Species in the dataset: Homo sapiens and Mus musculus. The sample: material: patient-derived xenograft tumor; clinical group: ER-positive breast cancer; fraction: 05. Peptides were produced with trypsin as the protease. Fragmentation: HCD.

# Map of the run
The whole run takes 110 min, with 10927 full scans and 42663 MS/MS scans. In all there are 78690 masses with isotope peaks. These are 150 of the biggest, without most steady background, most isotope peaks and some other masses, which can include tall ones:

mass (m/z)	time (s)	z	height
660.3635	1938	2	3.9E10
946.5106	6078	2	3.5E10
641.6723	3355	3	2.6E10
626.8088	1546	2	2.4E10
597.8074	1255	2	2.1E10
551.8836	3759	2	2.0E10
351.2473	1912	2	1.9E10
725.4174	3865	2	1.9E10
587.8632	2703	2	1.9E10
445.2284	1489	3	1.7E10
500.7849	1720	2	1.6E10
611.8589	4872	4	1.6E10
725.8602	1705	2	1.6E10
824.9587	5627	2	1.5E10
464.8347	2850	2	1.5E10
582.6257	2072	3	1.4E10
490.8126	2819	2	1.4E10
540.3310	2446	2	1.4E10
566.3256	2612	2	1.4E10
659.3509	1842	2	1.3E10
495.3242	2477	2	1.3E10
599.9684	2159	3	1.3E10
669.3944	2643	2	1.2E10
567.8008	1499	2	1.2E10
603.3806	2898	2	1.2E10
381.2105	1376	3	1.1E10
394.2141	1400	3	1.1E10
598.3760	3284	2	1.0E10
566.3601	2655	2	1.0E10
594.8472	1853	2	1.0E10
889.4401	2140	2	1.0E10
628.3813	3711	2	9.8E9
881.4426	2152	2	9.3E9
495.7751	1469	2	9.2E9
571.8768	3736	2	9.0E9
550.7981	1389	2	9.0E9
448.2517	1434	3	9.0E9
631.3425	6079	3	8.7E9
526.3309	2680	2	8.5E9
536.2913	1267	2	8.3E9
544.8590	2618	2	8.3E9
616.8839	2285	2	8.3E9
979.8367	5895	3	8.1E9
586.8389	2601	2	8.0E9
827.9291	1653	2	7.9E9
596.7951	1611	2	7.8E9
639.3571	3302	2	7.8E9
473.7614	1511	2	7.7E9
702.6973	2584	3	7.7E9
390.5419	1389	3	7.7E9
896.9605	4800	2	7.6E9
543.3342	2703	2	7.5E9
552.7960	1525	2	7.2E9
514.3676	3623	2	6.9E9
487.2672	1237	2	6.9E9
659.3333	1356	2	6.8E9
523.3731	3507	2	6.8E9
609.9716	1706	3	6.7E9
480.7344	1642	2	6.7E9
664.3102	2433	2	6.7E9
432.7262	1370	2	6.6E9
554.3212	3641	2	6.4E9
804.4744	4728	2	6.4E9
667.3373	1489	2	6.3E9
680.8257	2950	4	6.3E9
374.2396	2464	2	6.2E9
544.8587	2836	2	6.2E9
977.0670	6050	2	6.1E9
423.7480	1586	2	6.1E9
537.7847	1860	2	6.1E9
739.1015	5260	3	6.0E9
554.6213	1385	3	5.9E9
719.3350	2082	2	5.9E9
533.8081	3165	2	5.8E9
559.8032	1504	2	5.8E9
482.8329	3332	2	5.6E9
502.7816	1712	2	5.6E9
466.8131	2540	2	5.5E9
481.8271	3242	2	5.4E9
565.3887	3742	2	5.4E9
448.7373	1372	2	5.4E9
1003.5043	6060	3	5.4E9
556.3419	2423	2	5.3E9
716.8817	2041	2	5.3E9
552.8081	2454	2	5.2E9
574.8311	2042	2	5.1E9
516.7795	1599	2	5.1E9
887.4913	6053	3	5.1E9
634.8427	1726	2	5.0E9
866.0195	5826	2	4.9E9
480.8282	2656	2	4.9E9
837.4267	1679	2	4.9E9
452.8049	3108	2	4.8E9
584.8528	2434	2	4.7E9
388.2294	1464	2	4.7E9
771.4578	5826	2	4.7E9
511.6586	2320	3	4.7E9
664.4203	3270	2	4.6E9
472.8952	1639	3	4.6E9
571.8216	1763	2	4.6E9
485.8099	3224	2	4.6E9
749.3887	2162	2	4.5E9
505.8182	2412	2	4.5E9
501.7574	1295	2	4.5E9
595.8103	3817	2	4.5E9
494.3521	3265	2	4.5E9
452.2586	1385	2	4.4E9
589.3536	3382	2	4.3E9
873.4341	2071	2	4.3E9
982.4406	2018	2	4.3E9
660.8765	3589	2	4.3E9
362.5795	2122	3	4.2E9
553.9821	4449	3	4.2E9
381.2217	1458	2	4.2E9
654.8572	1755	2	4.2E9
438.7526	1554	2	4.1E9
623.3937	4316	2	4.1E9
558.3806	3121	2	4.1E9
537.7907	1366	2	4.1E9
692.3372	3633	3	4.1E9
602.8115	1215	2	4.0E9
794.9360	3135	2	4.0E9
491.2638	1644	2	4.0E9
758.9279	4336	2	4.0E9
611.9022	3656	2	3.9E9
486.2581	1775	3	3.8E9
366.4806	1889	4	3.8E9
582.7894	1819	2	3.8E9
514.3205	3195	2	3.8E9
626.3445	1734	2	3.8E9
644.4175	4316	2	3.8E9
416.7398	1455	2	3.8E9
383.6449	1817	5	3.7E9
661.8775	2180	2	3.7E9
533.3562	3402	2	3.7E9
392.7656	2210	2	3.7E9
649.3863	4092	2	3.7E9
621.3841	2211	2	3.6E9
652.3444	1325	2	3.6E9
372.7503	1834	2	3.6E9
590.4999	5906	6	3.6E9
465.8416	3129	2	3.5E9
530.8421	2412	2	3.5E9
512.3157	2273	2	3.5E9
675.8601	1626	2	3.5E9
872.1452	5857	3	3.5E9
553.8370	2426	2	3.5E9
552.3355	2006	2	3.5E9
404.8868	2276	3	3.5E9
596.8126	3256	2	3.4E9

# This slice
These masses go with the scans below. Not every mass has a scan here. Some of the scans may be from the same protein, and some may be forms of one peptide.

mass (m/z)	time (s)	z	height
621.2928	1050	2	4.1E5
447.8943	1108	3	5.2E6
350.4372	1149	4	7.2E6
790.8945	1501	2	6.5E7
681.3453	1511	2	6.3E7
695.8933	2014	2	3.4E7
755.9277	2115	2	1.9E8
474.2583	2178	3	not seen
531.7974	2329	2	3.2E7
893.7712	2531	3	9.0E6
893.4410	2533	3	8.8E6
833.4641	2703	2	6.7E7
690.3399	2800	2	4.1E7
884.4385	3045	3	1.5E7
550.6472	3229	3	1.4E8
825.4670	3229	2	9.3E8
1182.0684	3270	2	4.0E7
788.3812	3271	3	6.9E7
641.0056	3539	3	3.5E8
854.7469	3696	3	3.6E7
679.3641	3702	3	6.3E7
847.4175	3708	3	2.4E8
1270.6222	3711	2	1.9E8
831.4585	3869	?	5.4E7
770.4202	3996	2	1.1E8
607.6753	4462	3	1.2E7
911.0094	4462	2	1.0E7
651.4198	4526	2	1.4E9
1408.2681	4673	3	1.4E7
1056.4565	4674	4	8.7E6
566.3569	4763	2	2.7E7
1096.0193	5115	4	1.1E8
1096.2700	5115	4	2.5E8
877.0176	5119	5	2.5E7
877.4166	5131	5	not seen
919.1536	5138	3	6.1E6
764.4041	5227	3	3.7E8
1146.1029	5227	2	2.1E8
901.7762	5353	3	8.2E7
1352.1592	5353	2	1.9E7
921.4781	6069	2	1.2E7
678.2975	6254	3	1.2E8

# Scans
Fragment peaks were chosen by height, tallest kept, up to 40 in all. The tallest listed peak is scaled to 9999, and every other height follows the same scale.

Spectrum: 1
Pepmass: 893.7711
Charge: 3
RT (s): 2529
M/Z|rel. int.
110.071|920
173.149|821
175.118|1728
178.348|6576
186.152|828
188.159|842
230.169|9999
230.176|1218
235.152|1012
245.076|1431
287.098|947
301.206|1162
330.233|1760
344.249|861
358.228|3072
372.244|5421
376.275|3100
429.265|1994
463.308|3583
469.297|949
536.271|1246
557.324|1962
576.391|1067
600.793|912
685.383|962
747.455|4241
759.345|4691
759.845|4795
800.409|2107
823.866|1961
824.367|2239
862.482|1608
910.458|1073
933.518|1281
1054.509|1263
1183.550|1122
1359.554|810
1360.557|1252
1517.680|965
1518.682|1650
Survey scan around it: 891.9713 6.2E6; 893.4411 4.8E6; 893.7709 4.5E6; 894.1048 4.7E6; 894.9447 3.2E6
Assigned peaks:
376.275: y1
463.308: y2
576.391: y3
747.455: y5
862.482: y6
933.518: y7
358.228: b1
429.265: b2
557.324: b3
685.383: b4
800.409: b5
536.271: b7++
600.793: b8++
1517.680: b11
759.345: b11++
823.866: b12++
1054.509: b7-NH3
1183.550: b8-NH3
330.233: a1
245.076: int. DE
287.098: int. N(+0.98)GN
230.169: intact tag
759.845: b11++ isotope
824.367: b12++ isotope
1518.682: b11 isotope
Possible sequences:
1) (+229.16)-QAQQDRDEMADEVAN(+0.98)GNLSK(+229.16) via the M+1 peak, 0.90
Protein: Myosin-14 (MYH14, Q7Z406)

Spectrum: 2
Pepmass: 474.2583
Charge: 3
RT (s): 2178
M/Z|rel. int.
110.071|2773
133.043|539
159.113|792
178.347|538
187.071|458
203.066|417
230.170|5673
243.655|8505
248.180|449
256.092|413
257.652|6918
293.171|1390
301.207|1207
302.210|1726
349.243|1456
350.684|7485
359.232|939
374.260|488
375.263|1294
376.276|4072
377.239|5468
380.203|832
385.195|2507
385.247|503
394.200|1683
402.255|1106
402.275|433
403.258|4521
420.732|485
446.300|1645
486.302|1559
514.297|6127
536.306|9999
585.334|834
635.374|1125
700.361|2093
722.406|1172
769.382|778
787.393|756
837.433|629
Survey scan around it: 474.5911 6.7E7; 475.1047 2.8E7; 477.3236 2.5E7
Assigned peaks:
376.276: y1
536.306: y2
377.239: b1
514.297: b2
257.652: b2++
349.243: a1
486.302: a2
110.071: immonium H
133.043: immonium C(cam)
230.170: intact tag
Possible sequences:
1) (+229.16)-FHHAYC(+57.02)K(+229.16), 0.55
Protein: FAST kinase domain-containing protein 3, mitochondrial (Fastkd3, Q8BSN9, Mus musculus), if the peptide is right
Likely also present: (+229.16)-FHADSVC(+57.02)K(+229.16), charge 3, m/z 474.59; its peaks: b3 585.334, y3 635.374, b4 700.361, y4 722.406, b5 787.393, y5 837.433

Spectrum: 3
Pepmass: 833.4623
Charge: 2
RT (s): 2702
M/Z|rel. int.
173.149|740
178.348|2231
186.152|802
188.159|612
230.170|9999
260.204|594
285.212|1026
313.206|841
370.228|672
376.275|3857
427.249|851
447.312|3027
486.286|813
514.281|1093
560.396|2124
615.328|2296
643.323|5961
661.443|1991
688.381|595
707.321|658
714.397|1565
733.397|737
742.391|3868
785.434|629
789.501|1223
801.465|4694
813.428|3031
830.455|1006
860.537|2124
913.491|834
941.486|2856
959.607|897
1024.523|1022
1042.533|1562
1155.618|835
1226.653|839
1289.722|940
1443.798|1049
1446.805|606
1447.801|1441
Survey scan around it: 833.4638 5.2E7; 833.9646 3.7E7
Assigned peaks:
376.275: y1
447.312: y2
560.396: y3
661.443: y4
789.501: y5
860.537: y6
959.607: y7
1289.722: y11
707.321: b5
370.228: b2-CH4SO
427.249: b3-CH4SO
514.281: b4-CH4SO
643.323: b5-CH4SO
742.391: b6-CH4SO
813.428: b7-CH4SO
941.486: b8-CH4SO
1042.533: b9-CH4SO
1155.618: b10-CH4SO
1226.653: b11-CH4SO
801.465: precursor-CH4SO++
230.170: intact tag
Possible sequences:
1) (+229.16)-M(+15.99)GGSEVAQTLAK(+229.16), 0.99
Protein: Aminopeptidase B (RNPEP, Q9H4A4)

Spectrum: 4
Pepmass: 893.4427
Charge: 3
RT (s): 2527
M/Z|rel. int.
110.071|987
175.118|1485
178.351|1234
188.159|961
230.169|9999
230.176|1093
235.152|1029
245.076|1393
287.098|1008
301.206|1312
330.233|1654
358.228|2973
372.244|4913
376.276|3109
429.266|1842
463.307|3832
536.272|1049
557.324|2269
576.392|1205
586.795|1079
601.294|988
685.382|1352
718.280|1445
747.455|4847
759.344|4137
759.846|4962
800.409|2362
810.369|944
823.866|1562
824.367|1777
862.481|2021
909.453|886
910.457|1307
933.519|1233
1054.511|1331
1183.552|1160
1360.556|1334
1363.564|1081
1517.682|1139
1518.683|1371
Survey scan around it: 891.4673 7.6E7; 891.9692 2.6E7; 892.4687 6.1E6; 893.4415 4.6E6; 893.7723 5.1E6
Assigned peaks:
376.276: y1
463.307: y2
576.392: y3
747.455: y5
862.481: y6
933.519: y7
358.228: b1
429.266: b2
557.324: b3
685.382: b4
800.409: b5
536.272: b7++
1517.682: b11
759.344: b11++
823.866: b12++
1054.511: b7-NH3
1183.552: b8-NH3
330.233: a1
245.076: int. DE
287.098: int. N(+0.98)GN
230.169: intact tag
759.846: b11++ isotope
824.367: b12++ isotope
1518.683: b11 isotope
Possible sequences:
1) (+229.16)-QAQQDRDEMADEVAN(+0.98)GNLSK(+229.16), 0.99
Protein: Myosin-14 (MYH14, Q7Z406)

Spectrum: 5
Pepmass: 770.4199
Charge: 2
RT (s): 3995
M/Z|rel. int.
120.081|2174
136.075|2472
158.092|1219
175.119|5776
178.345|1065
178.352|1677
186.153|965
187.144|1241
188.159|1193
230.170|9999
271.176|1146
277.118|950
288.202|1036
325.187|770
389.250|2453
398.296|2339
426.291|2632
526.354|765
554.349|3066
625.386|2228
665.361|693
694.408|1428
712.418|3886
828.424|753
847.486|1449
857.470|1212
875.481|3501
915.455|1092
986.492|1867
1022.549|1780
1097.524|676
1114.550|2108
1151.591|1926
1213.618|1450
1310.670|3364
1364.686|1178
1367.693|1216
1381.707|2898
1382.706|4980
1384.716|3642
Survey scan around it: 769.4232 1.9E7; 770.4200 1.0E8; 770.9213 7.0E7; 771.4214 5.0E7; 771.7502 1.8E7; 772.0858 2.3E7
Assigned peaks:
175.119: y1
288.202: y2
389.250: y3
665.361: y5
828.424: y6
915.455: y7
986.492: y8
1114.550: y9
1213.618: y10
426.291: b2
554.349: b3
625.386: b4
712.418: b5
875.481: b6
1022.549: b7
1151.591: b8
158.092: y1-NH3
271.176: y2-NH3
1097.524: y9-NH3
694.408: b5-H2O
857.470: b6-H2O
398.296: a2
526.354: a3
847.486: a6
277.118: int. FE
120.081: immonium F
136.075: immonium Y
230.170: intact tag
Possible sequences:
1) (+229.16)-PVQASYFETLR, 0.99
Protein: Small ribosomal subunit protein eS10 (Gm49804, A0A3B2W864, Mus musculus)

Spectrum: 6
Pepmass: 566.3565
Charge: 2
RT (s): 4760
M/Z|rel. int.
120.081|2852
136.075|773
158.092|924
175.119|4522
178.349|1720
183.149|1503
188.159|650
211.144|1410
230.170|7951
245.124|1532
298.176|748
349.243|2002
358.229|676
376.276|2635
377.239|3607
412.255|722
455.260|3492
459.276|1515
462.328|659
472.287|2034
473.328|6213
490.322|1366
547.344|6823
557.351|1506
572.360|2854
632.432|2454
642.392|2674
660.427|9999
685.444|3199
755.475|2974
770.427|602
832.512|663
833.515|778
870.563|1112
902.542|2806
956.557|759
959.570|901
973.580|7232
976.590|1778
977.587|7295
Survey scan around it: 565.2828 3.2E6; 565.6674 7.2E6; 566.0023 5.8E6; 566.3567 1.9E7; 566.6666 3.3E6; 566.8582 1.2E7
Assigned peaks:
175.119: y1
472.287: y4
642.392: y6
755.475: y7
377.239: b1
490.322: b2
547.344: b3
660.427: b4
870.563: b6
158.092: y1-NH3
245.124: y2-NH3
455.260: y4-NH3
349.243: a1
462.328: a2
632.432: a4
557.351: precursor-H2O++
183.149: int. LP-CO
211.144: int. LP
298.176: int. PLS
120.081: immonium F
230.170: intact tag
Possible sequences:
1) (+229.16)-FIGLPLSR, 0.99
Protein: Ceramide synthase 4 (CERS4, Q9HA82)

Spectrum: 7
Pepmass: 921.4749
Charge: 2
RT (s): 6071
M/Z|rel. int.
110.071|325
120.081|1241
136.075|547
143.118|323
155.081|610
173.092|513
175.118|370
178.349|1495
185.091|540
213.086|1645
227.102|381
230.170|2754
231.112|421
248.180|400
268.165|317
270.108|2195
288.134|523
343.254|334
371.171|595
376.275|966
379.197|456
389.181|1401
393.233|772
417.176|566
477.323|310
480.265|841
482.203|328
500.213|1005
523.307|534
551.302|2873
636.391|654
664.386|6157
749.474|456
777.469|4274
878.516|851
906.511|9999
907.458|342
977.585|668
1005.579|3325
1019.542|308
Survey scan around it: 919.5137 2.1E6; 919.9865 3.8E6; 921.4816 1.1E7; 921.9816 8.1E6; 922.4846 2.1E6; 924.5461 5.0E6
Assigned peaks:
393.233: b1
480.265: b2
551.302: b3
664.386: b4
777.469: b5
906.511: b6
1005.579: b7
523.307: a3
636.391: a4
749.474: a5
878.516: a6
977.585: a7
155.081: int. TA-H2O
173.092: int. TA
185.091: int. PD-CO
213.086: int. PD
270.108: int. PDG
417.176: int. PDGF
120.081: immonium F
136.075: immonium Y
230.170: intact tag
Possible sequences:
1) (+229.16)-YSALIEVPDGFTAVM, 0.99
Protein: Aminopeptidase B (RNPEP, Q9H4A4)

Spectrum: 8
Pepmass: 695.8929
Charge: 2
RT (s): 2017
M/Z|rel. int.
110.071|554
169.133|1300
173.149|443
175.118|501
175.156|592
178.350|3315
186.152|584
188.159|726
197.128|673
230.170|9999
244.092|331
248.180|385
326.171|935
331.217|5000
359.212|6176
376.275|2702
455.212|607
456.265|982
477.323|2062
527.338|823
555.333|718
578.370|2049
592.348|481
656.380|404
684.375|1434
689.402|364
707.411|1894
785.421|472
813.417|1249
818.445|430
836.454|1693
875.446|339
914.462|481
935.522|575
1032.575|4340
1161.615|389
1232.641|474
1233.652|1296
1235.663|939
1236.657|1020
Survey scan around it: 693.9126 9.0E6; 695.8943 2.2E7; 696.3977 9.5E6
Assigned peaks:
376.275: y1
477.323: y2
578.370: y3
707.411: y4
836.454: y5
935.522: y6
1032.575: y7
359.212: b1
456.265: b2
555.333: b3
684.375: b4
813.417: b5
914.462: b6
689.402: y4-H2O
818.445: y5-H2O
331.217: a1
527.338: a3
656.380: a4
785.421: a5
169.133: int. PV-CO
197.128: int. PV
326.171: int. PVE
455.212: int. PVEE
230.170: intact tag
Possible sequences:
1) (+229.16)-EPVEETTK(+229.16), 0.99
Protein: Protein TASOR (TASOR, Q9UK61)

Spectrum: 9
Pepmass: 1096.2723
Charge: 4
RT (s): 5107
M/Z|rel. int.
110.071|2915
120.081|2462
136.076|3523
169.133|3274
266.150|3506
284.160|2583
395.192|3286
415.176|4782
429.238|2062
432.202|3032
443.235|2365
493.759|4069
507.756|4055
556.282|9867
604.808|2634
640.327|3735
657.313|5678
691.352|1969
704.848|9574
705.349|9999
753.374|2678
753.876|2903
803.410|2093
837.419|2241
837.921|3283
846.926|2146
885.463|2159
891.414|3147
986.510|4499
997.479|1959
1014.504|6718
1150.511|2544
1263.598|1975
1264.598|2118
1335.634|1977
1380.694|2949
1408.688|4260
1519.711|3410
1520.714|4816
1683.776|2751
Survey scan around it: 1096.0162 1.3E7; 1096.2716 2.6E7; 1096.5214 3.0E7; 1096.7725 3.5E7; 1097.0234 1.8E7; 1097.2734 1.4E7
Assigned peaks:
432.202: y3
657.313: y5
891.414: y7
1150.511: y9
1263.598: y10
1519.711: y13
885.463: b6
443.235: b6++
1014.504: b7
507.756: b7++
556.282: b8++
604.808: b9++
640.327: b10++
1408.688: b11
704.848: b11++
753.374: b12++
415.176: y3-NH3
997.479: b7-NH3
837.419: b14-H2O++
986.510: a7
1380.694: a11
266.150: int. PPA
284.160: int. PVS
395.192: int. EPPA
110.071: immonium H
120.081: immonium F
136.076: immonium Y
705.349: b11++ isotope
753.876: b12++ isotope
837.921: b14-H2O++ isotope
1264.598: y10 isotope
1520.714: y13 isotope
Possible sequences:
1) (+229.16)-ERPGSEEPPAEPVSFYTQPFSHYGQALC(+57.02)VSFPQPC(+57.02)R via the M+1 peak, 0.85
Protein: Aminopeptidase B (RNPEP, Q9H4A4)

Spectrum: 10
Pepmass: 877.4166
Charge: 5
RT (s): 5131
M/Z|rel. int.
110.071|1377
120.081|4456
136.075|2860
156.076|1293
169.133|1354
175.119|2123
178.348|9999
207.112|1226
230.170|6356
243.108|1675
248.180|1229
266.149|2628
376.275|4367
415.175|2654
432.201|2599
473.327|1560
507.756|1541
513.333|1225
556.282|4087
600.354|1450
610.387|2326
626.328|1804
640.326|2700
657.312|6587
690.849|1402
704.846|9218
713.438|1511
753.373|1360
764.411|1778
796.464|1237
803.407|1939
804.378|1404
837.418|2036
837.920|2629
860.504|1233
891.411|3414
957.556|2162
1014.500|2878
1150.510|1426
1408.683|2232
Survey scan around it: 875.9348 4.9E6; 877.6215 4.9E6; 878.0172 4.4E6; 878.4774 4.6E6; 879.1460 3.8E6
Assigned peaks:
175.119: y1
432.201: y3
657.312: y5
804.378: y6
891.411: y7
1150.510: y9
1014.500: b7
507.756: b7++
556.282: b8++
640.326: b10++
1408.683: b11
704.846: b11++
753.373: b12++
415.175: y3-NH3
837.418: b14-H2O++
266.149: int. PPA
110.071: immonium H
120.081: immonium F
136.075: immonium Y
230.170: intact tag
837.920: b14-H2O++ isotope
Possible sequences:
1) (+229.16)-ERPGSEEPPAEPVSFYTQPFSHYGQALC(+57.02)VSFPQPC(+57.02)R via the M+2 peak, 0.80
2) (+229.16)-ERPGSEEPPAEPVSFYTQ(+0.98)PFSHYGQALC(+57.02)VSFPQPC(+57.02)R via the M+1 peak, 0.05
Protein: Aminopeptidase B (RNPEP, Q9H4A4)

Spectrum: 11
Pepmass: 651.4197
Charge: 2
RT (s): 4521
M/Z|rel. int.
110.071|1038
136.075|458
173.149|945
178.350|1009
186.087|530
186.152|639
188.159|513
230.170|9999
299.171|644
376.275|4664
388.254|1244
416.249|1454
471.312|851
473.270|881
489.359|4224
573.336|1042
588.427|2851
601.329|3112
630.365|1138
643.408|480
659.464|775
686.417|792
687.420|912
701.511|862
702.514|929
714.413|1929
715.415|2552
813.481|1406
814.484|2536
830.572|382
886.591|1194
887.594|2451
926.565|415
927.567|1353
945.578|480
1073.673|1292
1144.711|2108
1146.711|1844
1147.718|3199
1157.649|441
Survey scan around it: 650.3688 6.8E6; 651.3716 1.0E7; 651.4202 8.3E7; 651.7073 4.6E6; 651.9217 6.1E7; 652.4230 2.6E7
Assigned peaks:
376.275: y1
489.359: y2
588.427: y3
701.511: y4
886.591: y6
416.249: b1
473.270: b2
601.329: b3
714.413: b4
813.481: b5
926.565: b6
388.254: a1
573.336: a3
686.417: a4
299.171: int. GQI
230.170: intact tag
Possible sequences:
1) (+229.16)-WGQIVLK(+229.16), 0.99
Protein: Aminopeptidase B (RNPEP, Q9H4A4)

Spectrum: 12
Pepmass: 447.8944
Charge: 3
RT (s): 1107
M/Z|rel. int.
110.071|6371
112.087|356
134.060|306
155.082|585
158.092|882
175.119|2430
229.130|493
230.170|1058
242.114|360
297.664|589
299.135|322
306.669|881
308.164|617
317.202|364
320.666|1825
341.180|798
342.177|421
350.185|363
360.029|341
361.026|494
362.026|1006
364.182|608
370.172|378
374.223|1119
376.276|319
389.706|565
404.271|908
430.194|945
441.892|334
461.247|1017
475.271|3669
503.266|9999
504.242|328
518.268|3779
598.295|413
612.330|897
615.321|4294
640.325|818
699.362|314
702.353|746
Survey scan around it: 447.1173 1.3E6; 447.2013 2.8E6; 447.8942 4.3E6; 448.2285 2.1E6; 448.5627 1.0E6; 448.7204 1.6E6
Assigned peaks:
175.119: y1
461.247: y5
518.268: y6
615.321: y7
308.164: y7++
702.353: y8
317.202: b1
374.223: b2
503.266: b3
640.325: b4
320.666: b4++
364.182: b5++
158.092: y1-NH3
229.130: y2-NH3
598.295: y7-NH3
504.242: b9-H2O++
475.271: a3
612.330: a4
441.892: precursor-H2O+++
155.082: int. PG
242.114: int. SPG
299.135: int. PGSG
370.172: int. PGSGA
110.071: immonium H
112.087: immonium R-NH3
230.170: intact tag
Possible sequences:
1) (+229.16)-SGEHSPGSGAAR, 0.99
Protein: Aminopeptidase B (RNPEP, Q9H4A4)

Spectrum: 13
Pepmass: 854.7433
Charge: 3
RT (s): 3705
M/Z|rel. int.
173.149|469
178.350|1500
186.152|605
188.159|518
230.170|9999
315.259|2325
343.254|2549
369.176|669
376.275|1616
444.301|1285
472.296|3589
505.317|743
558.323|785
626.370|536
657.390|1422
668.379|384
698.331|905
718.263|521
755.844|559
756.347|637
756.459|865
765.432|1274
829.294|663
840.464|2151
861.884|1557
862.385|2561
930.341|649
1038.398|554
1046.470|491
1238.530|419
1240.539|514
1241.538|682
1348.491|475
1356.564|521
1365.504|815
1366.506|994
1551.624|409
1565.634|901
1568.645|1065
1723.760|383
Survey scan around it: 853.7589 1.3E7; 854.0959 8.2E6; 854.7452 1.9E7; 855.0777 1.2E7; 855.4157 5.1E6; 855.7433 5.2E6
Assigned peaks:
376.275: y1
505.317: y2
668.379: y3
765.432: y4
698.331: y9++
755.844: y10++
861.884: y12++
343.254: b1
472.296: b2
626.370: b4
840.464: b6
315.259: a1
444.301: a2
369.176: int. PGVD
230.170: intact tag
756.347: y10++ isotope
862.385: y12++ isotope
Possible sequences:
1) (+229.16)-IEPGVDPDDTYNETPYEK(+229.16) with a sodium ion in place of a proton (+21.982 Da); the site is not settled, 0.90
Protein: Aminopeptidase B (RNPEP, Q9H4A4)

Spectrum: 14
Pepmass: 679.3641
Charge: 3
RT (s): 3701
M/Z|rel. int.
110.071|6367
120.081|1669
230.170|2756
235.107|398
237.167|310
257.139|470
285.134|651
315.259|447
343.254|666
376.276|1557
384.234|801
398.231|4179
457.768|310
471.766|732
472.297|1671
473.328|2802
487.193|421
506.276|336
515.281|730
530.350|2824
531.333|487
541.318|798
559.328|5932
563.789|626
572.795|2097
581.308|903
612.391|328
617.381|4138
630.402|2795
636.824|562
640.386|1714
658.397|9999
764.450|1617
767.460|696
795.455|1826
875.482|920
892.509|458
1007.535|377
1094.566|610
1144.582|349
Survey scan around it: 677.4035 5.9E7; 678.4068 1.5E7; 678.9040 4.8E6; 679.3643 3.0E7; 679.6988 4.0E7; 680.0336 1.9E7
Assigned peaks:
376.276: y1
473.328: y2
237.167: y2++
530.350: y3
617.381: y4
764.450: y5
892.509: y6
1007.535: y7
1094.566: y8
343.254: b1
472.297: b2
559.328: b3
658.397: b4
795.455: b5
398.231: b5++
471.766: b6++
515.281: b7++
1144.582: b8
572.795: b8++
636.824: b9++
875.482: y6-NH3
541.318: b3-H2O
640.386: b4-H2O
506.276: b7-H2O++
563.789: b8-H2O++
315.259: a1
531.333: a3
630.402: a4
767.460: a5
235.107: int. FS
257.139: int. HF-CO
285.134: int. HF
487.193: int. HFSD
110.071: immonium H
120.081: immonium F
230.170: intact tag
Possible sequences:
1) (+229.16)-IESVHFSDQFSGPK(+229.16), 0.99
Protein: PAT complex subunit CCDC47 (CCDC47, Q96A33)

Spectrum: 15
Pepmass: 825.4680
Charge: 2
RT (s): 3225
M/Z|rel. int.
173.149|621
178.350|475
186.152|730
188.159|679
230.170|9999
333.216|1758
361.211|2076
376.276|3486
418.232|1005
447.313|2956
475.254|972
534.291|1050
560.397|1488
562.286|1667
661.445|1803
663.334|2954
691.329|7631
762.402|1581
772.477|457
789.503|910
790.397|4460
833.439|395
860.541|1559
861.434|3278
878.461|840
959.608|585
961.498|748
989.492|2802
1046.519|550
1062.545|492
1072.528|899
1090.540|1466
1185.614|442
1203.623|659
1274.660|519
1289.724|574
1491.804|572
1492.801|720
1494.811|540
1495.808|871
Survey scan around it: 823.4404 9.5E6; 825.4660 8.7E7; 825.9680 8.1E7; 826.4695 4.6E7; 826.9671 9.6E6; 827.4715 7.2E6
Relative to scan 3, the neutral mass is about 15.99 Da lighter. Recurring here: scan 3's y1, y2, y3, y4, y5, y6, y7 and y11. Shifted by that mass: that scan's b5 to 691.329.
Assigned peaks:
376.276: y1
447.313: y2
560.397: y3
661.445: y4
789.503: y5
860.541: y6
959.608: y7
1289.724: y11
361.211: b1
418.232: b2
475.254: b3
562.286: b4
691.329: b5
790.397: b6
861.434: b7
989.492: b8
1090.540: b9
1203.623: b10
1274.660: b11
772.477: y5-NH3
1072.528: b9-H2O
1185.614: b10-H2O
333.216: a1
534.291: a4
663.334: a5
762.402: a6
833.439: a7
961.498: a8
1062.545: a9
230.170: intact tag
Possible sequences:
1) (+229.16)-MGGSEVAQTLAK(+229.16), 0.99
Protein: Aminopeptidase B (RNPEP, Q9H4A4)

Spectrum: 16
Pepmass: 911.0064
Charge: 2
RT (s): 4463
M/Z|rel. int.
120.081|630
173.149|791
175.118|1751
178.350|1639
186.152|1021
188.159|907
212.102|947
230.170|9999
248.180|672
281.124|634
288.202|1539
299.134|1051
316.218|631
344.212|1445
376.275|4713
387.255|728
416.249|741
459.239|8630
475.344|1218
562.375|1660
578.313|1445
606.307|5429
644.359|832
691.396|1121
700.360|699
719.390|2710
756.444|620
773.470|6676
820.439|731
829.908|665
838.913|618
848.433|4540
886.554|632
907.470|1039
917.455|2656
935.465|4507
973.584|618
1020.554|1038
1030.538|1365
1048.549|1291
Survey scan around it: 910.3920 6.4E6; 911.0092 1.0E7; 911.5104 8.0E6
Assigned peaks:
376.275: y1
475.344: y2
562.375: y3
773.470: y5
886.554: y6
973.584: y7
344.212: b1
459.239: b2
606.307: b3
719.390: b4
848.433: b5
935.465: b6
1048.549: b7
756.444: y5-NH3
917.455: b6-H2O
1030.538: b7-H2O
316.218: a1
578.313: a3
691.396: a4
820.439: a5
907.470: a6
1020.554: a7
212.102: int. PN
281.124: int. PNS-H2O
299.134: int. PNS
120.081: immonium F
230.170: intact tag
Possible sequences:
1) (+229.16)-NDFIESLPNSVK(+229.16), 0.99
Protein: Nucleosome assembly protein 1-like 5 (NAP1L5, Q96NT1)

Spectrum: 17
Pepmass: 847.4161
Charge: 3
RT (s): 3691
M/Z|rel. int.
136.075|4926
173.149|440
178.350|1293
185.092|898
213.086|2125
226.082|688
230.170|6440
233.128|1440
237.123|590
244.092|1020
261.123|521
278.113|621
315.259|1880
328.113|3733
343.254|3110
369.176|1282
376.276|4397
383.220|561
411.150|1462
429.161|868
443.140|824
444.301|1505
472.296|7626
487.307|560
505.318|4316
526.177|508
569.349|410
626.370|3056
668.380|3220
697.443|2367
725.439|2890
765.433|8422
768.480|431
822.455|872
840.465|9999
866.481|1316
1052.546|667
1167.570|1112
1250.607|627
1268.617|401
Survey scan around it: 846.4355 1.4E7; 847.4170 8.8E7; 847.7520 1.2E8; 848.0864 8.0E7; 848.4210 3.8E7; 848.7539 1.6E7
Against scan 13, this peptide measures about 21.98 Da lighter. The peaks in common include scan 13's b1, b2, b4, b6, y1, y2, y3 and y4.
Assigned peaks:
376.276: y1
505.318: y2
668.380: y3
765.433: y4
383.220: y4++
866.481: y5
343.254: b1
472.296: b2
569.349: b3
626.370: b4
725.439: b5
840.465: b6
1052.546: b8
1167.570: b9
1268.617: b10
487.307: y2-H2O
822.455: b6-H2O
1250.607: b10-H2O
315.259: a1
444.301: a2
697.443: a5
185.092: int. DP-CO
213.086: int. DP
226.082: int. NE-H2O
233.128: int. PY-CO
244.092: int. NE
261.123: int. PY
278.113: int. YN
328.113: int. DPD
369.176: int. PGVD
429.161: int. PDDT
443.140: int. DPDD
136.075: immonium Y
230.170: intact tag
Possible sequences:
1) (+229.16)-IEPGVDPDDTYNETPYEK(+229.16), 0.99
Protein: Aminopeptidase B (RNPEP, Q9H4A4)

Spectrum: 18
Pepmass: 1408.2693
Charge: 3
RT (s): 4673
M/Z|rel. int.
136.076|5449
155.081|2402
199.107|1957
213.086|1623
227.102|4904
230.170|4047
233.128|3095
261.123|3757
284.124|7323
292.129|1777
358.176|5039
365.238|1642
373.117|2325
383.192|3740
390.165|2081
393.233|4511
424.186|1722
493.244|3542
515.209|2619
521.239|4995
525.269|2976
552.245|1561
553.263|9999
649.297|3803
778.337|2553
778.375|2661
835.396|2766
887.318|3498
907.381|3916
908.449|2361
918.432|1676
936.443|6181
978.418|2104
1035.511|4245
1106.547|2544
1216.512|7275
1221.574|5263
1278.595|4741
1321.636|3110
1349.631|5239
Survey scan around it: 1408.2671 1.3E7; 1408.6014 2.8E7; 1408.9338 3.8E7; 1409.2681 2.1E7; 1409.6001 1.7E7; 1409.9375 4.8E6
Assigned peaks:
1216.512: y10
393.233: b1
553.263: b2
778.375: b4
835.396: b5
936.443: b6
1035.511: b7
1106.547: b8
1221.574: b9
1278.595: b10
1349.631: b11
292.129: y3-H2O
918.432: b6-H2O
365.238: a1
525.269: a2
908.449: a6
1321.636: a11
155.081: int. PG
199.107: int. PE-CO
213.086: int. PD
227.102: int. PE
233.128: int. YP-CO
261.123: int. YP
284.124: int. PGE
358.176: int. YPP
373.117: int. DC(+57.02)P
383.192: int. PGEV
390.165: int. PEY
424.186: int. PYY
515.209: int. PSGTGD
521.239: int. YPPY
552.245: int. PYYQ
649.297: int. PPYYQ
778.337: int. PPYYQE
136.076: immonium Y
230.170: intact tag
Possible sequences:
1) (+229.16)-YC(+57.02)PQGTVADGAPSGTGDC(+57.02)PDPGEVPEYPPYYQEEAGY, 0.90
Protein: Calponin-2 (CNN2, Q99439)

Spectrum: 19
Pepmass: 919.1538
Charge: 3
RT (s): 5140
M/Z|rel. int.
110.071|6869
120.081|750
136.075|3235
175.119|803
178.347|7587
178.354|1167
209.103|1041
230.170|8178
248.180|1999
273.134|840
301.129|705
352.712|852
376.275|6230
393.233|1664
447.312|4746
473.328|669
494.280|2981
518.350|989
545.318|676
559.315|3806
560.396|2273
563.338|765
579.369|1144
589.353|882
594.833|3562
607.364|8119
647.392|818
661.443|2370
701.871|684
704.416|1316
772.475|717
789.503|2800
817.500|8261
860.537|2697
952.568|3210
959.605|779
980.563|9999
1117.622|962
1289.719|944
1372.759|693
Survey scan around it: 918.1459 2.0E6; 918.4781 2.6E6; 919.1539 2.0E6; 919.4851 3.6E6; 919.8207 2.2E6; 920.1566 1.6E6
Assigned peaks:
376.275: y1
447.312: y2
560.396: y3
661.443: y4
789.503: y5
860.537: y6
959.605: y7
1289.719: y11
393.233: b1
494.280: b2
607.364: b3
704.416: b4
817.500: b5
980.563: b6
1117.622: b7
559.315: b7++
594.833: b8++
772.475: y5-NH3
1372.759: y12-CH4SO
589.353: b3-H2O
579.369: a3
952.568: a6
209.103: int. HA
273.134: int. YH-CO
301.129: int. YH
110.071: immonium H
136.075: immonium Y
230.170: intact tag
Possible sequences:
1) (+229.16)-YTLPLYHAMM(+15.99)GGSEVAQTLAK(+229.16), 0.50
2) (+229.16)-YTLPLYHAM(+15.99)MGGSEVAQTLAK(+229.16), 0.50
Protein: Aminopeptidase B (RNPEP, Q9H4A4)

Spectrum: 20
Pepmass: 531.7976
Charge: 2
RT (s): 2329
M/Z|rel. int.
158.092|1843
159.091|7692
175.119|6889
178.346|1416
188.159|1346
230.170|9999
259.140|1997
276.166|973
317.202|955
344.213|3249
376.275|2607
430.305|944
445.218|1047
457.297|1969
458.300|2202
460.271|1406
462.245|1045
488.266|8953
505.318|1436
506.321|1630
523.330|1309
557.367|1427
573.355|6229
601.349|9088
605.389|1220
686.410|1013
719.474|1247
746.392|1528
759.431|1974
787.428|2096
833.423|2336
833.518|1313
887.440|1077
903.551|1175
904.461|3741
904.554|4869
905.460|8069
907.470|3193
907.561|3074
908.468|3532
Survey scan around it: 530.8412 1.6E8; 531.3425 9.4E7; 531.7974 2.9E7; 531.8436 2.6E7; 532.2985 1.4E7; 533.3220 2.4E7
Assigned peaks:
175.119: y1
276.166: y2
462.245: y3
746.392: y6
317.202: b1
488.266: b3
601.349: b4
787.428: b5
158.092: y1-NH3
259.140: y2-NH3
445.218: y3-NH3
460.271: a3
573.355: a4
759.431: a5
159.091: immonium W
230.170: intact tag
Possible sequences:
1) (+229.16)-SGNLWTR, 0.99
Protein: Nuclear cap-binding protein subunit 3 (NCBP3, Q53F19)

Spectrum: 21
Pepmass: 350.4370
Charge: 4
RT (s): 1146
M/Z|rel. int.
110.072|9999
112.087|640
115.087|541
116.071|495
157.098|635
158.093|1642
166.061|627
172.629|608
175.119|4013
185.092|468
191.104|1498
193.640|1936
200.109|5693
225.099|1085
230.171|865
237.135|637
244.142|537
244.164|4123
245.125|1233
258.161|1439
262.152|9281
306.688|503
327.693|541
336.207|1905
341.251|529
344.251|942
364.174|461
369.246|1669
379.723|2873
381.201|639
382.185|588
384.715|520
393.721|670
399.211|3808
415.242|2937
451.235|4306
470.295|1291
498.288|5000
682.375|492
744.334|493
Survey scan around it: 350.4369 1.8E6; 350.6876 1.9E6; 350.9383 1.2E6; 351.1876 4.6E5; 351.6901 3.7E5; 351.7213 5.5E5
Assigned peaks:
175.119: y1
262.152: y2
399.211: y3
200.109: y3++
193.640: b1++
258.161: b2++
306.688: b3++
393.721: b5++
451.235: b6++
158.093: y1-NH3
244.142: y2-H2O
245.125: y2-NH3
381.201: y3-H2O
382.185: y3-NH3
191.104: y3-H2O++
498.288: b2-NH3
682.375: b4-NH3
384.715: b5-H2O++
157.098: int. PS-CO
185.092: int. PS
225.099: int. HS
237.135: int. VH
110.072: immonium H
112.087: immonium R-NH3
230.171: intact tag
Possible sequences:
1) (+229.16)-REPSSDVHSR, 0.99
Protein: Nuclear cap-binding protein subunit 3 (NCBP3, Q53F19)

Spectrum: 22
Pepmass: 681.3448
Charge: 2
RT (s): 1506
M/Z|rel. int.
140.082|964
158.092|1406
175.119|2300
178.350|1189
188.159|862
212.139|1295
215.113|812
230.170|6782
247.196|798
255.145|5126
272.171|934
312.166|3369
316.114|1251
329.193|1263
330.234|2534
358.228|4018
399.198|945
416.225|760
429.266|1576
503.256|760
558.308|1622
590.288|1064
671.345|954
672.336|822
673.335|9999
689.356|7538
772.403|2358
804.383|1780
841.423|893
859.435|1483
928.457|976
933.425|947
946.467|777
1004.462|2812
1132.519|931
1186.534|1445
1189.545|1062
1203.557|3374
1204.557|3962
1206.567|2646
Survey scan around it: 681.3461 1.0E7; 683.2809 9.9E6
Assigned peaks:
175.119: y1
272.171: y2
329.193: y3
416.225: y4
503.256: y5
590.288: y6
689.356: y7
804.383: y8
933.425: y9
1004.462: y10
358.228: b1
429.266: b2
558.308: b3
673.335: b4
772.403: b5
859.435: b6
946.467: b7
158.092: y1-NH3
255.145: y2-NH3
312.166: y3-NH3
399.198: y4-NH3
671.345: y7-H2O
841.423: b6-H2O
928.457: b7-H2O
330.234: a1
672.336: precursor-H2O++
316.114: int. AED
230.170: intact tag
Possible sequences:
1) (+229.16)-QAEDVSSSGPR, 0.99
Protein: FK506-binding protein 15 (Fkbp15, Q6P9Q6, Mus musculus)

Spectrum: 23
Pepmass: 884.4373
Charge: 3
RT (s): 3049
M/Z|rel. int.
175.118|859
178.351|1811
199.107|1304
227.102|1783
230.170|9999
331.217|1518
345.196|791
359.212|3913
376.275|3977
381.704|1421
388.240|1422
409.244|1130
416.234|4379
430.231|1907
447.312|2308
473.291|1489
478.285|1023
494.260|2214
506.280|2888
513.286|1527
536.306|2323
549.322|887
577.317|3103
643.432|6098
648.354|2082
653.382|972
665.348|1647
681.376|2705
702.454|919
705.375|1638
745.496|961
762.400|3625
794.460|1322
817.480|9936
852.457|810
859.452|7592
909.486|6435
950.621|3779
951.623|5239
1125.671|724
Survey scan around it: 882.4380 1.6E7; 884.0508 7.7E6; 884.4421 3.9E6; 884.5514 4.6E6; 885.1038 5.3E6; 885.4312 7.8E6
Assigned peaks:
376.275: y1
536.306: y2
665.348: y3
762.400: y4
381.704: y4++
859.452: y5
430.231: y5++
494.260: y6++
416.234: b2
513.286: b3
681.376: b5
794.460: b6
909.486: b7
388.240: a2
653.382: a5
230.170: intact tag
Possible sequences:
1) (+229.16)-GEPPALDPESQGGEAQPPEC(+57.02)K(+229.16), 0.99
Protein: FK506-binding protein 15 (Fkbp15, Q6P9Q6, Mus musculus)

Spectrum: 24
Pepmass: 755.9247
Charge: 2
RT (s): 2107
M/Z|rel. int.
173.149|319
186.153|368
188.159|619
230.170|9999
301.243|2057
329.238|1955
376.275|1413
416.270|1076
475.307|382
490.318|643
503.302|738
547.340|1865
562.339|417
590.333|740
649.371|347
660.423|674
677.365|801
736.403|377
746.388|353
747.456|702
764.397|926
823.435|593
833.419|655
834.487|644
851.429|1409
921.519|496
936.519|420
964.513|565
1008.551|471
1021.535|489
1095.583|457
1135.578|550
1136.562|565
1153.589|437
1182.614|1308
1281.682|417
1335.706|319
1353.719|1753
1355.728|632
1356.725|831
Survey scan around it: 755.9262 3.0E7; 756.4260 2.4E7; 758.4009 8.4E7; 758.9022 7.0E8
Assigned peaks:
376.275: y1
490.318: y2
547.340: y3
660.423: y4
747.456: y5
834.487: y6
921.519: y7
1008.551: y8
1095.583: y9
1182.614: y10
329.238: b1
416.270: b2
503.302: b3
590.333: b4
677.365: b5
764.397: b6
851.429: b7
964.513: b8
1021.535: b9
1135.578: b10
746.388: b6-H2O
833.419: b7-H2O
301.243: a1
475.307: a3
562.339: a4
649.371: a5
736.403: a6
823.435: a7
936.519: a8
230.170: intact tag
Possible sequences:
1) (+229.16)-VSSSSSSLGNK(+229.16), 0.99
Protein: Zinc finger C2HC domain-containing protein 1A (ZC2HC1A, Q96GY0)

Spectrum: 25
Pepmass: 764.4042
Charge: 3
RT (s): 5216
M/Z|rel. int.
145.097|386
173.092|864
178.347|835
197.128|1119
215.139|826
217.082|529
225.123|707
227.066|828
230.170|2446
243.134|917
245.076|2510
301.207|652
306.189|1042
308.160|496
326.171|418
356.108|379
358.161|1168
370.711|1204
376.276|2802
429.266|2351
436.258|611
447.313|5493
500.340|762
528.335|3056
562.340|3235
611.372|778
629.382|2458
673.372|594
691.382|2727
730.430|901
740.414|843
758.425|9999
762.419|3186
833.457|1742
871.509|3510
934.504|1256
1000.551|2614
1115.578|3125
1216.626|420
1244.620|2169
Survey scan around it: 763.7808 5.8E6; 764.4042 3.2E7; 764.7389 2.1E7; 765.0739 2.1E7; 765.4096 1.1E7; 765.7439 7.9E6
Assigned peaks:
376.276: y1
447.313: y2
562.340: y3
691.382: y4
762.419: y5
833.457: y6
934.504: y7
301.207: b1
429.266: b2
528.335: b3
629.382: b4
758.425: b5
871.509: b6
1000.551: b7
1115.578: b8
1244.620: b9
673.372: y4-H2O
611.372: b4-H2O
740.414: b5-H2O
500.340: a3
730.430: a5
1216.626: a9
145.097: int. TA-CO
173.092: int. TA
197.128: int. LT-H2O
215.139: int. LT
217.082: int. ED-CO
225.123: int. EL-H2O
227.066: int. ED-H2O
243.134: int. EL
245.076: int. ED
358.161: int. LED
230.170: intact tag
Possible sequences:
1) (+229.16)-AQVTELEDELTAAEDAK(+229.16), 0.99
Protein: Myosin-14 (MYH14, Q7Z406)

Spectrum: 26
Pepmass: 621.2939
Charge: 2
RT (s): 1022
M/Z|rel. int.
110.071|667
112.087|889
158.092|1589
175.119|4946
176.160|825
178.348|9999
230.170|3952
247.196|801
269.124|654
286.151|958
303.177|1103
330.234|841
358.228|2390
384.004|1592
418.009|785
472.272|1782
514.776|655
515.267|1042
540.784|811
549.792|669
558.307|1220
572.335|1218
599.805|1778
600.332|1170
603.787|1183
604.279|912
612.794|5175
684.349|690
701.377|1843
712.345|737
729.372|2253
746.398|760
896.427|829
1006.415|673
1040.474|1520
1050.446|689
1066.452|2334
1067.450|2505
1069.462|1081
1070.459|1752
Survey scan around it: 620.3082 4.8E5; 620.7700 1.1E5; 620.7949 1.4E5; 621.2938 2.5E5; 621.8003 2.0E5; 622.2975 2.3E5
Assigned peaks: nothing assigned
Possible sequences: not identified

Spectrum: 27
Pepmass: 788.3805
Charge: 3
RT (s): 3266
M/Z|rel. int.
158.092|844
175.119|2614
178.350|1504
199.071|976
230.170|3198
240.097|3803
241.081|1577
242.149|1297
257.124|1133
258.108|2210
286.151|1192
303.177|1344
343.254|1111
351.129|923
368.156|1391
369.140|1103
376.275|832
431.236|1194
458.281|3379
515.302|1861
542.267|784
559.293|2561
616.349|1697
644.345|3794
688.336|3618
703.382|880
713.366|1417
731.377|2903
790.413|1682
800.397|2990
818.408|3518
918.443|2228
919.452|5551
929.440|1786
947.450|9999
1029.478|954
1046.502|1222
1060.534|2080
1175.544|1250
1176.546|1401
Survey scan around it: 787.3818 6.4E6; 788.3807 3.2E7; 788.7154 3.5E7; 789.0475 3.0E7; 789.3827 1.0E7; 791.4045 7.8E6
Assigned peaks:
175.119: y1
303.177: y2
431.236: y3
559.293: y4
688.336: y5
918.443: y7
1046.502: y8
1175.544: y9
343.254: b1
458.281: b2
515.302: b3
644.345: b4
731.377: b5
818.408: b6
947.450: b7
1060.534: b8
158.092: y1-NH3
286.151: y2-NH3
542.267: y4-NH3
1029.478: y8-NH3
713.366: b5-H2O
800.397: b6-H2O
929.440: b7-H2O
616.349: a4
703.382: a5
790.413: a6
919.452: a7
240.097: int. QE-H2O
242.149: int. LQ
257.124: int. QQ
258.108: int. QE
230.170: intact tag
1176.546: y9 isotope
Possible sequences:
1) (+229.16)-LDGESSELQEQMVEQQQR, 0.99
Protein: Myosin-14 (MYH14, Q7Z406)

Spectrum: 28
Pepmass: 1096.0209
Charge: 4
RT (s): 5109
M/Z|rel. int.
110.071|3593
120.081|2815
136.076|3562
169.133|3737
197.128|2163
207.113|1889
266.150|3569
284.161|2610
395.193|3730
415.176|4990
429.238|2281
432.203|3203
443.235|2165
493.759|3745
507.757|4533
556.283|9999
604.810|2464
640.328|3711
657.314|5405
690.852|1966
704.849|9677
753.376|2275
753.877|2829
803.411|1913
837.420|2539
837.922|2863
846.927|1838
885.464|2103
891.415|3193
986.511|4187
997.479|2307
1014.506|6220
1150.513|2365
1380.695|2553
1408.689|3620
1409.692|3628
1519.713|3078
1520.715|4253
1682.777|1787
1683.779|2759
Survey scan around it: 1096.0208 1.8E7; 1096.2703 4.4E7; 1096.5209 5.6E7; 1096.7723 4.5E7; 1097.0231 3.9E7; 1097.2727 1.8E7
Assigned peaks:
432.203: y3
657.314: y5
891.415: y7
1150.513: y9
1519.713: y13
1682.777: y14
885.464: b6
443.235: b6++
1014.506: b7
507.757: b7++
556.283: b8++
604.810: b9++
640.328: b10++
1408.689: b11
704.849: b11++
753.376: b12++
415.176: y3-NH3
997.479: b7-NH3
837.420: b14-H2O++
986.511: a7
1380.695: a11
169.133: int. PV-CO
197.128: int. PV
266.150: int. PPA
284.161: int. PVS
395.193: int. EPPA
110.071: immonium H
120.081: immonium F
136.076: immonium Y
753.877: b12++ isotope
837.922: b14-H2O++ isotope
1409.692: b11 isotope
1520.715: y13 isotope
1683.779: y14 isotope
Possible sequences:
1) (+229.16)-ERPGSEEPPAEPVSFYTQPFSHYGQALC(+57.02)VSFPQPC(+57.02)R, 0.90
Protein: Aminopeptidase B (RNPEP, Q9H4A4)

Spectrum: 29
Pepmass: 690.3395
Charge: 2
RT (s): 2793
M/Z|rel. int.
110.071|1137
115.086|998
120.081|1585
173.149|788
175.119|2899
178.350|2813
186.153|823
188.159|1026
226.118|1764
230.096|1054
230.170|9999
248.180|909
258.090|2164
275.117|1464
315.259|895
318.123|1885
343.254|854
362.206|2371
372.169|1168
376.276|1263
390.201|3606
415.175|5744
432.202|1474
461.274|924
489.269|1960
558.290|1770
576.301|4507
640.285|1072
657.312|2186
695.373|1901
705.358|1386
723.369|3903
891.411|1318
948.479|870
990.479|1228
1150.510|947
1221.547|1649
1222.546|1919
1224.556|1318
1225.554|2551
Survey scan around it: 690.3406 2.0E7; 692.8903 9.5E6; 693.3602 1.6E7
Against scan 28, the neutral mass is about 3001.39 Da lighter. Recurring here: scan 28's y3, y5 and y7.
Assigned peaks:
175.119: y1
432.202: y3
657.312: y5
891.411: y7
990.479: y8
390.201: b1
489.269: b2
576.301: b3
723.369: b4
948.479: b6
318.123: y2-NH3
415.175: y3-NH3
640.285: y5-NH3
558.290: b3-H2O
705.358: b4-H2O
362.206: a1
461.274: a2
695.373: a4
226.118: int. PQ
230.096: int. PC(+57.02)-CO
258.090: int. PC(+57.02)
120.081: immonium F
230.170: intact tag
Possible sequences:
1) (+229.16)-C(+57.02)VSFPQPC(+57.02)R, 0.99
Protein: Aminopeptidase B (RNPEP, Q9H4A4)

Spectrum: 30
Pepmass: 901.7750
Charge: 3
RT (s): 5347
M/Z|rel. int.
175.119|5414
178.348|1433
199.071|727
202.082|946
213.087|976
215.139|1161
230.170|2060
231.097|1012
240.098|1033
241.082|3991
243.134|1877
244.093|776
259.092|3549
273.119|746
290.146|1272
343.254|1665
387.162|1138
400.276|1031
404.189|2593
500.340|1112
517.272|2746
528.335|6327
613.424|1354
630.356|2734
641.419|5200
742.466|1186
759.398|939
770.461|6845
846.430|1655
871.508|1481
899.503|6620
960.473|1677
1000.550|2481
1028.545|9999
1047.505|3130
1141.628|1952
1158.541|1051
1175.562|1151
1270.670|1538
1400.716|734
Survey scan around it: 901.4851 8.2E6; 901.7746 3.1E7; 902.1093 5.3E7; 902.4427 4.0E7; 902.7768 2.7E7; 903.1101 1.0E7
Assigned peaks:
175.119: y1
290.146: y2
404.189: y3
517.272: y4
630.356: y5
759.398: y6
846.430: y7
960.473: y8
1047.505: y9
1175.562: y10
343.254: b1
400.276: b2
528.335: b3
641.419: b4
770.461: b5
899.503: b6
1028.545: b7
1141.628: b8
1270.670: b9
273.119: y2-NH3
387.162: y3-NH3
1158.541: y10-NH3
500.340: a3
613.424: a4
742.466: a5
871.508: a6
1000.550: a7
202.082: int. SN
215.139: int. LE-CO
231.097: int. EE-CO
241.082: int. EE-H2O
243.134: int. LE
259.092: int. EE
230.170: intact tag
Possible sequences:
1) (+229.16)-LGQLEEELEEEQSNSELLNDR, 0.99
Protein: Myosin-14 (MYH14, Q7Z406)

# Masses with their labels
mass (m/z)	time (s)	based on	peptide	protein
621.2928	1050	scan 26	unknown	-
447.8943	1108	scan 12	(+229.16)-SGEHSPGSGAAR	RNPEP
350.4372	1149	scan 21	(+229.16)-REPSSDVHSR	NCBP3
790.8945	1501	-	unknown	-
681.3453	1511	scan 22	(+229.16)-QAEDVSSSGPR	Fkbp15
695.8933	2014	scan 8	(+229.16)-EPVEETTK(+229.16)	TASOR
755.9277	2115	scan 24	(+229.16)-VSSSSSSLGNK(+229.16)	ZC2HC1A
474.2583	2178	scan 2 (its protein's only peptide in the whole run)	(+229.16)-FHHAYC(+57.02)K(+229.16) (uncertain)	Fastkd3, if the peptide is right (rests on one peptide)
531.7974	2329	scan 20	(+229.16)-SGNLWTR	NCBP3
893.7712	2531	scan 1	(+229.16)-QAQQDRDEMADEVAN(+0.98)GNLSK(+229.16) via the M+1 peak	MYH14
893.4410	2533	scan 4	(+229.16)-QAQQDRDEMADEVAN(+0.98)GNLSK(+229.16)	MYH14
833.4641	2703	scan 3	(+229.16)-M(+15.99)GGSEVAQTLAK(+229.16)	RNPEP
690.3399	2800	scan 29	(+229.16)-C(+57.02)VSFPQPC(+57.02)R	RNPEP
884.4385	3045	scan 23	(+229.16)-GEPPALDPESQGGEAQPPEC(+57.02)K(+229.16)	Fkbp15
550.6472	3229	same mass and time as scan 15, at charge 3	(+229.16)-MGGSEVAQTLAK(+229.16)	RNPEP
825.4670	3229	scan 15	(+229.16)-MGGSEVAQTLAK(+229.16)	RNPEP
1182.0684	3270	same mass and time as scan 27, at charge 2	(+229.16)-LDGESSELQEQMVEQQQR	MYH14
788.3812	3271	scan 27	(+229.16)-LDGESSELQEQMVEQQQR	MYH14
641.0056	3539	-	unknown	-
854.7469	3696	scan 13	(+229.16)-IEPGVDPDDTYNETPYEK(+229.16) plus a sodium ion in place of a proton (+21.982 Da), site not determined	RNPEP
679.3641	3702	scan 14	(+229.16)-IESVHFSDQFSGPK(+229.16)	CCDC47
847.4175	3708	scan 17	(+229.16)-IEPGVDPDDTYNETPYEK(+229.16)	RNPEP
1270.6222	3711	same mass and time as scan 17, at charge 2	(+229.16)-IEPGVDPDDTYNETPYEK(+229.16)	RNPEP
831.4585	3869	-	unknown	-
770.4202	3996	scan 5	(+229.16)-PVQASYFETLR	Small ribosomal subunit protein eS10 (A0A3B2W864)
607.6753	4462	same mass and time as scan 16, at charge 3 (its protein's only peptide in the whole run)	(+229.16)-NDFIESLPNSVK(+229.16)	NAP1L5 (rests on one peptide)
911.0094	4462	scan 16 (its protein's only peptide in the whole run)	(+229.16)-NDFIESLPNSVK(+229.16)	NAP1L5 (rests on one peptide)
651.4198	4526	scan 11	(+229.16)-WGQIVLK(+229.16)	RNPEP
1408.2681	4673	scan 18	(+229.16)-YC(+57.02)PQGTVADGAPSGTGDC(+57.02)PDPGEVPEYPPYYQEEAGY	CNN2
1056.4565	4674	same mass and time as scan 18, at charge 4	(+229.16)-YC(+57.02)PQGTVADGAPSGTGDC(+57.02)PDPGEVPEYPPYYQEEAGY	CNN2
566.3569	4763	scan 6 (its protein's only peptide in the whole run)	(+229.16)-FIGLPLSR	CERS4 (rests on one peptide)
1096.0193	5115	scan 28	(+229.16)-ERPGSEEPPAEPVSFYTQPFSHYGQALC(+57.02)VSFPQPC(+57.02)R	RNPEP
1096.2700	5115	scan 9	(+229.16)-ERPGSEEPPAEPVSFYTQPFSHYGQALC(+57.02)VSFPQPC(+57.02)R via the M+1 peak	RNPEP
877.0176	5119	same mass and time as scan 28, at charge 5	(+229.16)-ERPGSEEPPAEPVSFYTQPFSHYGQALC(+57.02)VSFPQPC(+57.02)R	RNPEP
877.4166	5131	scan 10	(+229.16)-ERPGSEEPPAEPVSFYTQPFSHYGQALC(+57.02)VSFPQPC(+57.02)R via the M+2 peak (uncertain)	RNPEP
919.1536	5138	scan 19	(+229.16)-YTLPLYHAMM(+15.99)GGSEVAQTLAK(+229.16) (site uncertain)	RNPEP
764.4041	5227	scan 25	(+229.16)-AQVTELEDELTAAEDAK(+229.16)	MYH14
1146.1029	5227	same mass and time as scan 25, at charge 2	(+229.16)-AQVTELEDELTAAEDAK(+229.16)	MYH14
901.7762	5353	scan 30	(+229.16)-LGQLEEELEEEQSNSELLNDR	MYH14
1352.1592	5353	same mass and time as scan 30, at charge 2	(+229.16)-LGQLEEELEEEQSNSELLNDR	MYH14
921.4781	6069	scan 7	(+229.16)-YSALIEVPDGFTAVM	RNPEP
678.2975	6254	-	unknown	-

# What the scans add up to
- Scans 1, 4, 25, 27 and 30: 4 peptides of Myosin-14 (MYH14, Q7Z406). These scans cover residues 1077-1094, 1563-1579, 1722-1741 and 1755-1775 of its 1995 residues.
- Scans 3, 7, 9, 10, 11, 12, 13, 15, 17, 19, 28 and 29: 8 peptides of Aminopeptidase B (RNPEP, Q9H4A4). These scans cover residues 3-14, 96-131, 191-205, 399-416, 575-581 and 603-623 of its 650 residues.
- Scans 20 and 21: 2 peptides of Nuclear cap-binding protein subunit 3 (NCBP3, Q53F19). These scans cover residues 513-522 and 542-548 of its 620 residues.
- Scans 22 and 23: 2 peptides of FK506-binding protein 15 (Fkbp15, Q6P9Q6, Mus musculus). These scans cover residues 1099-1130 of its 1216 residues.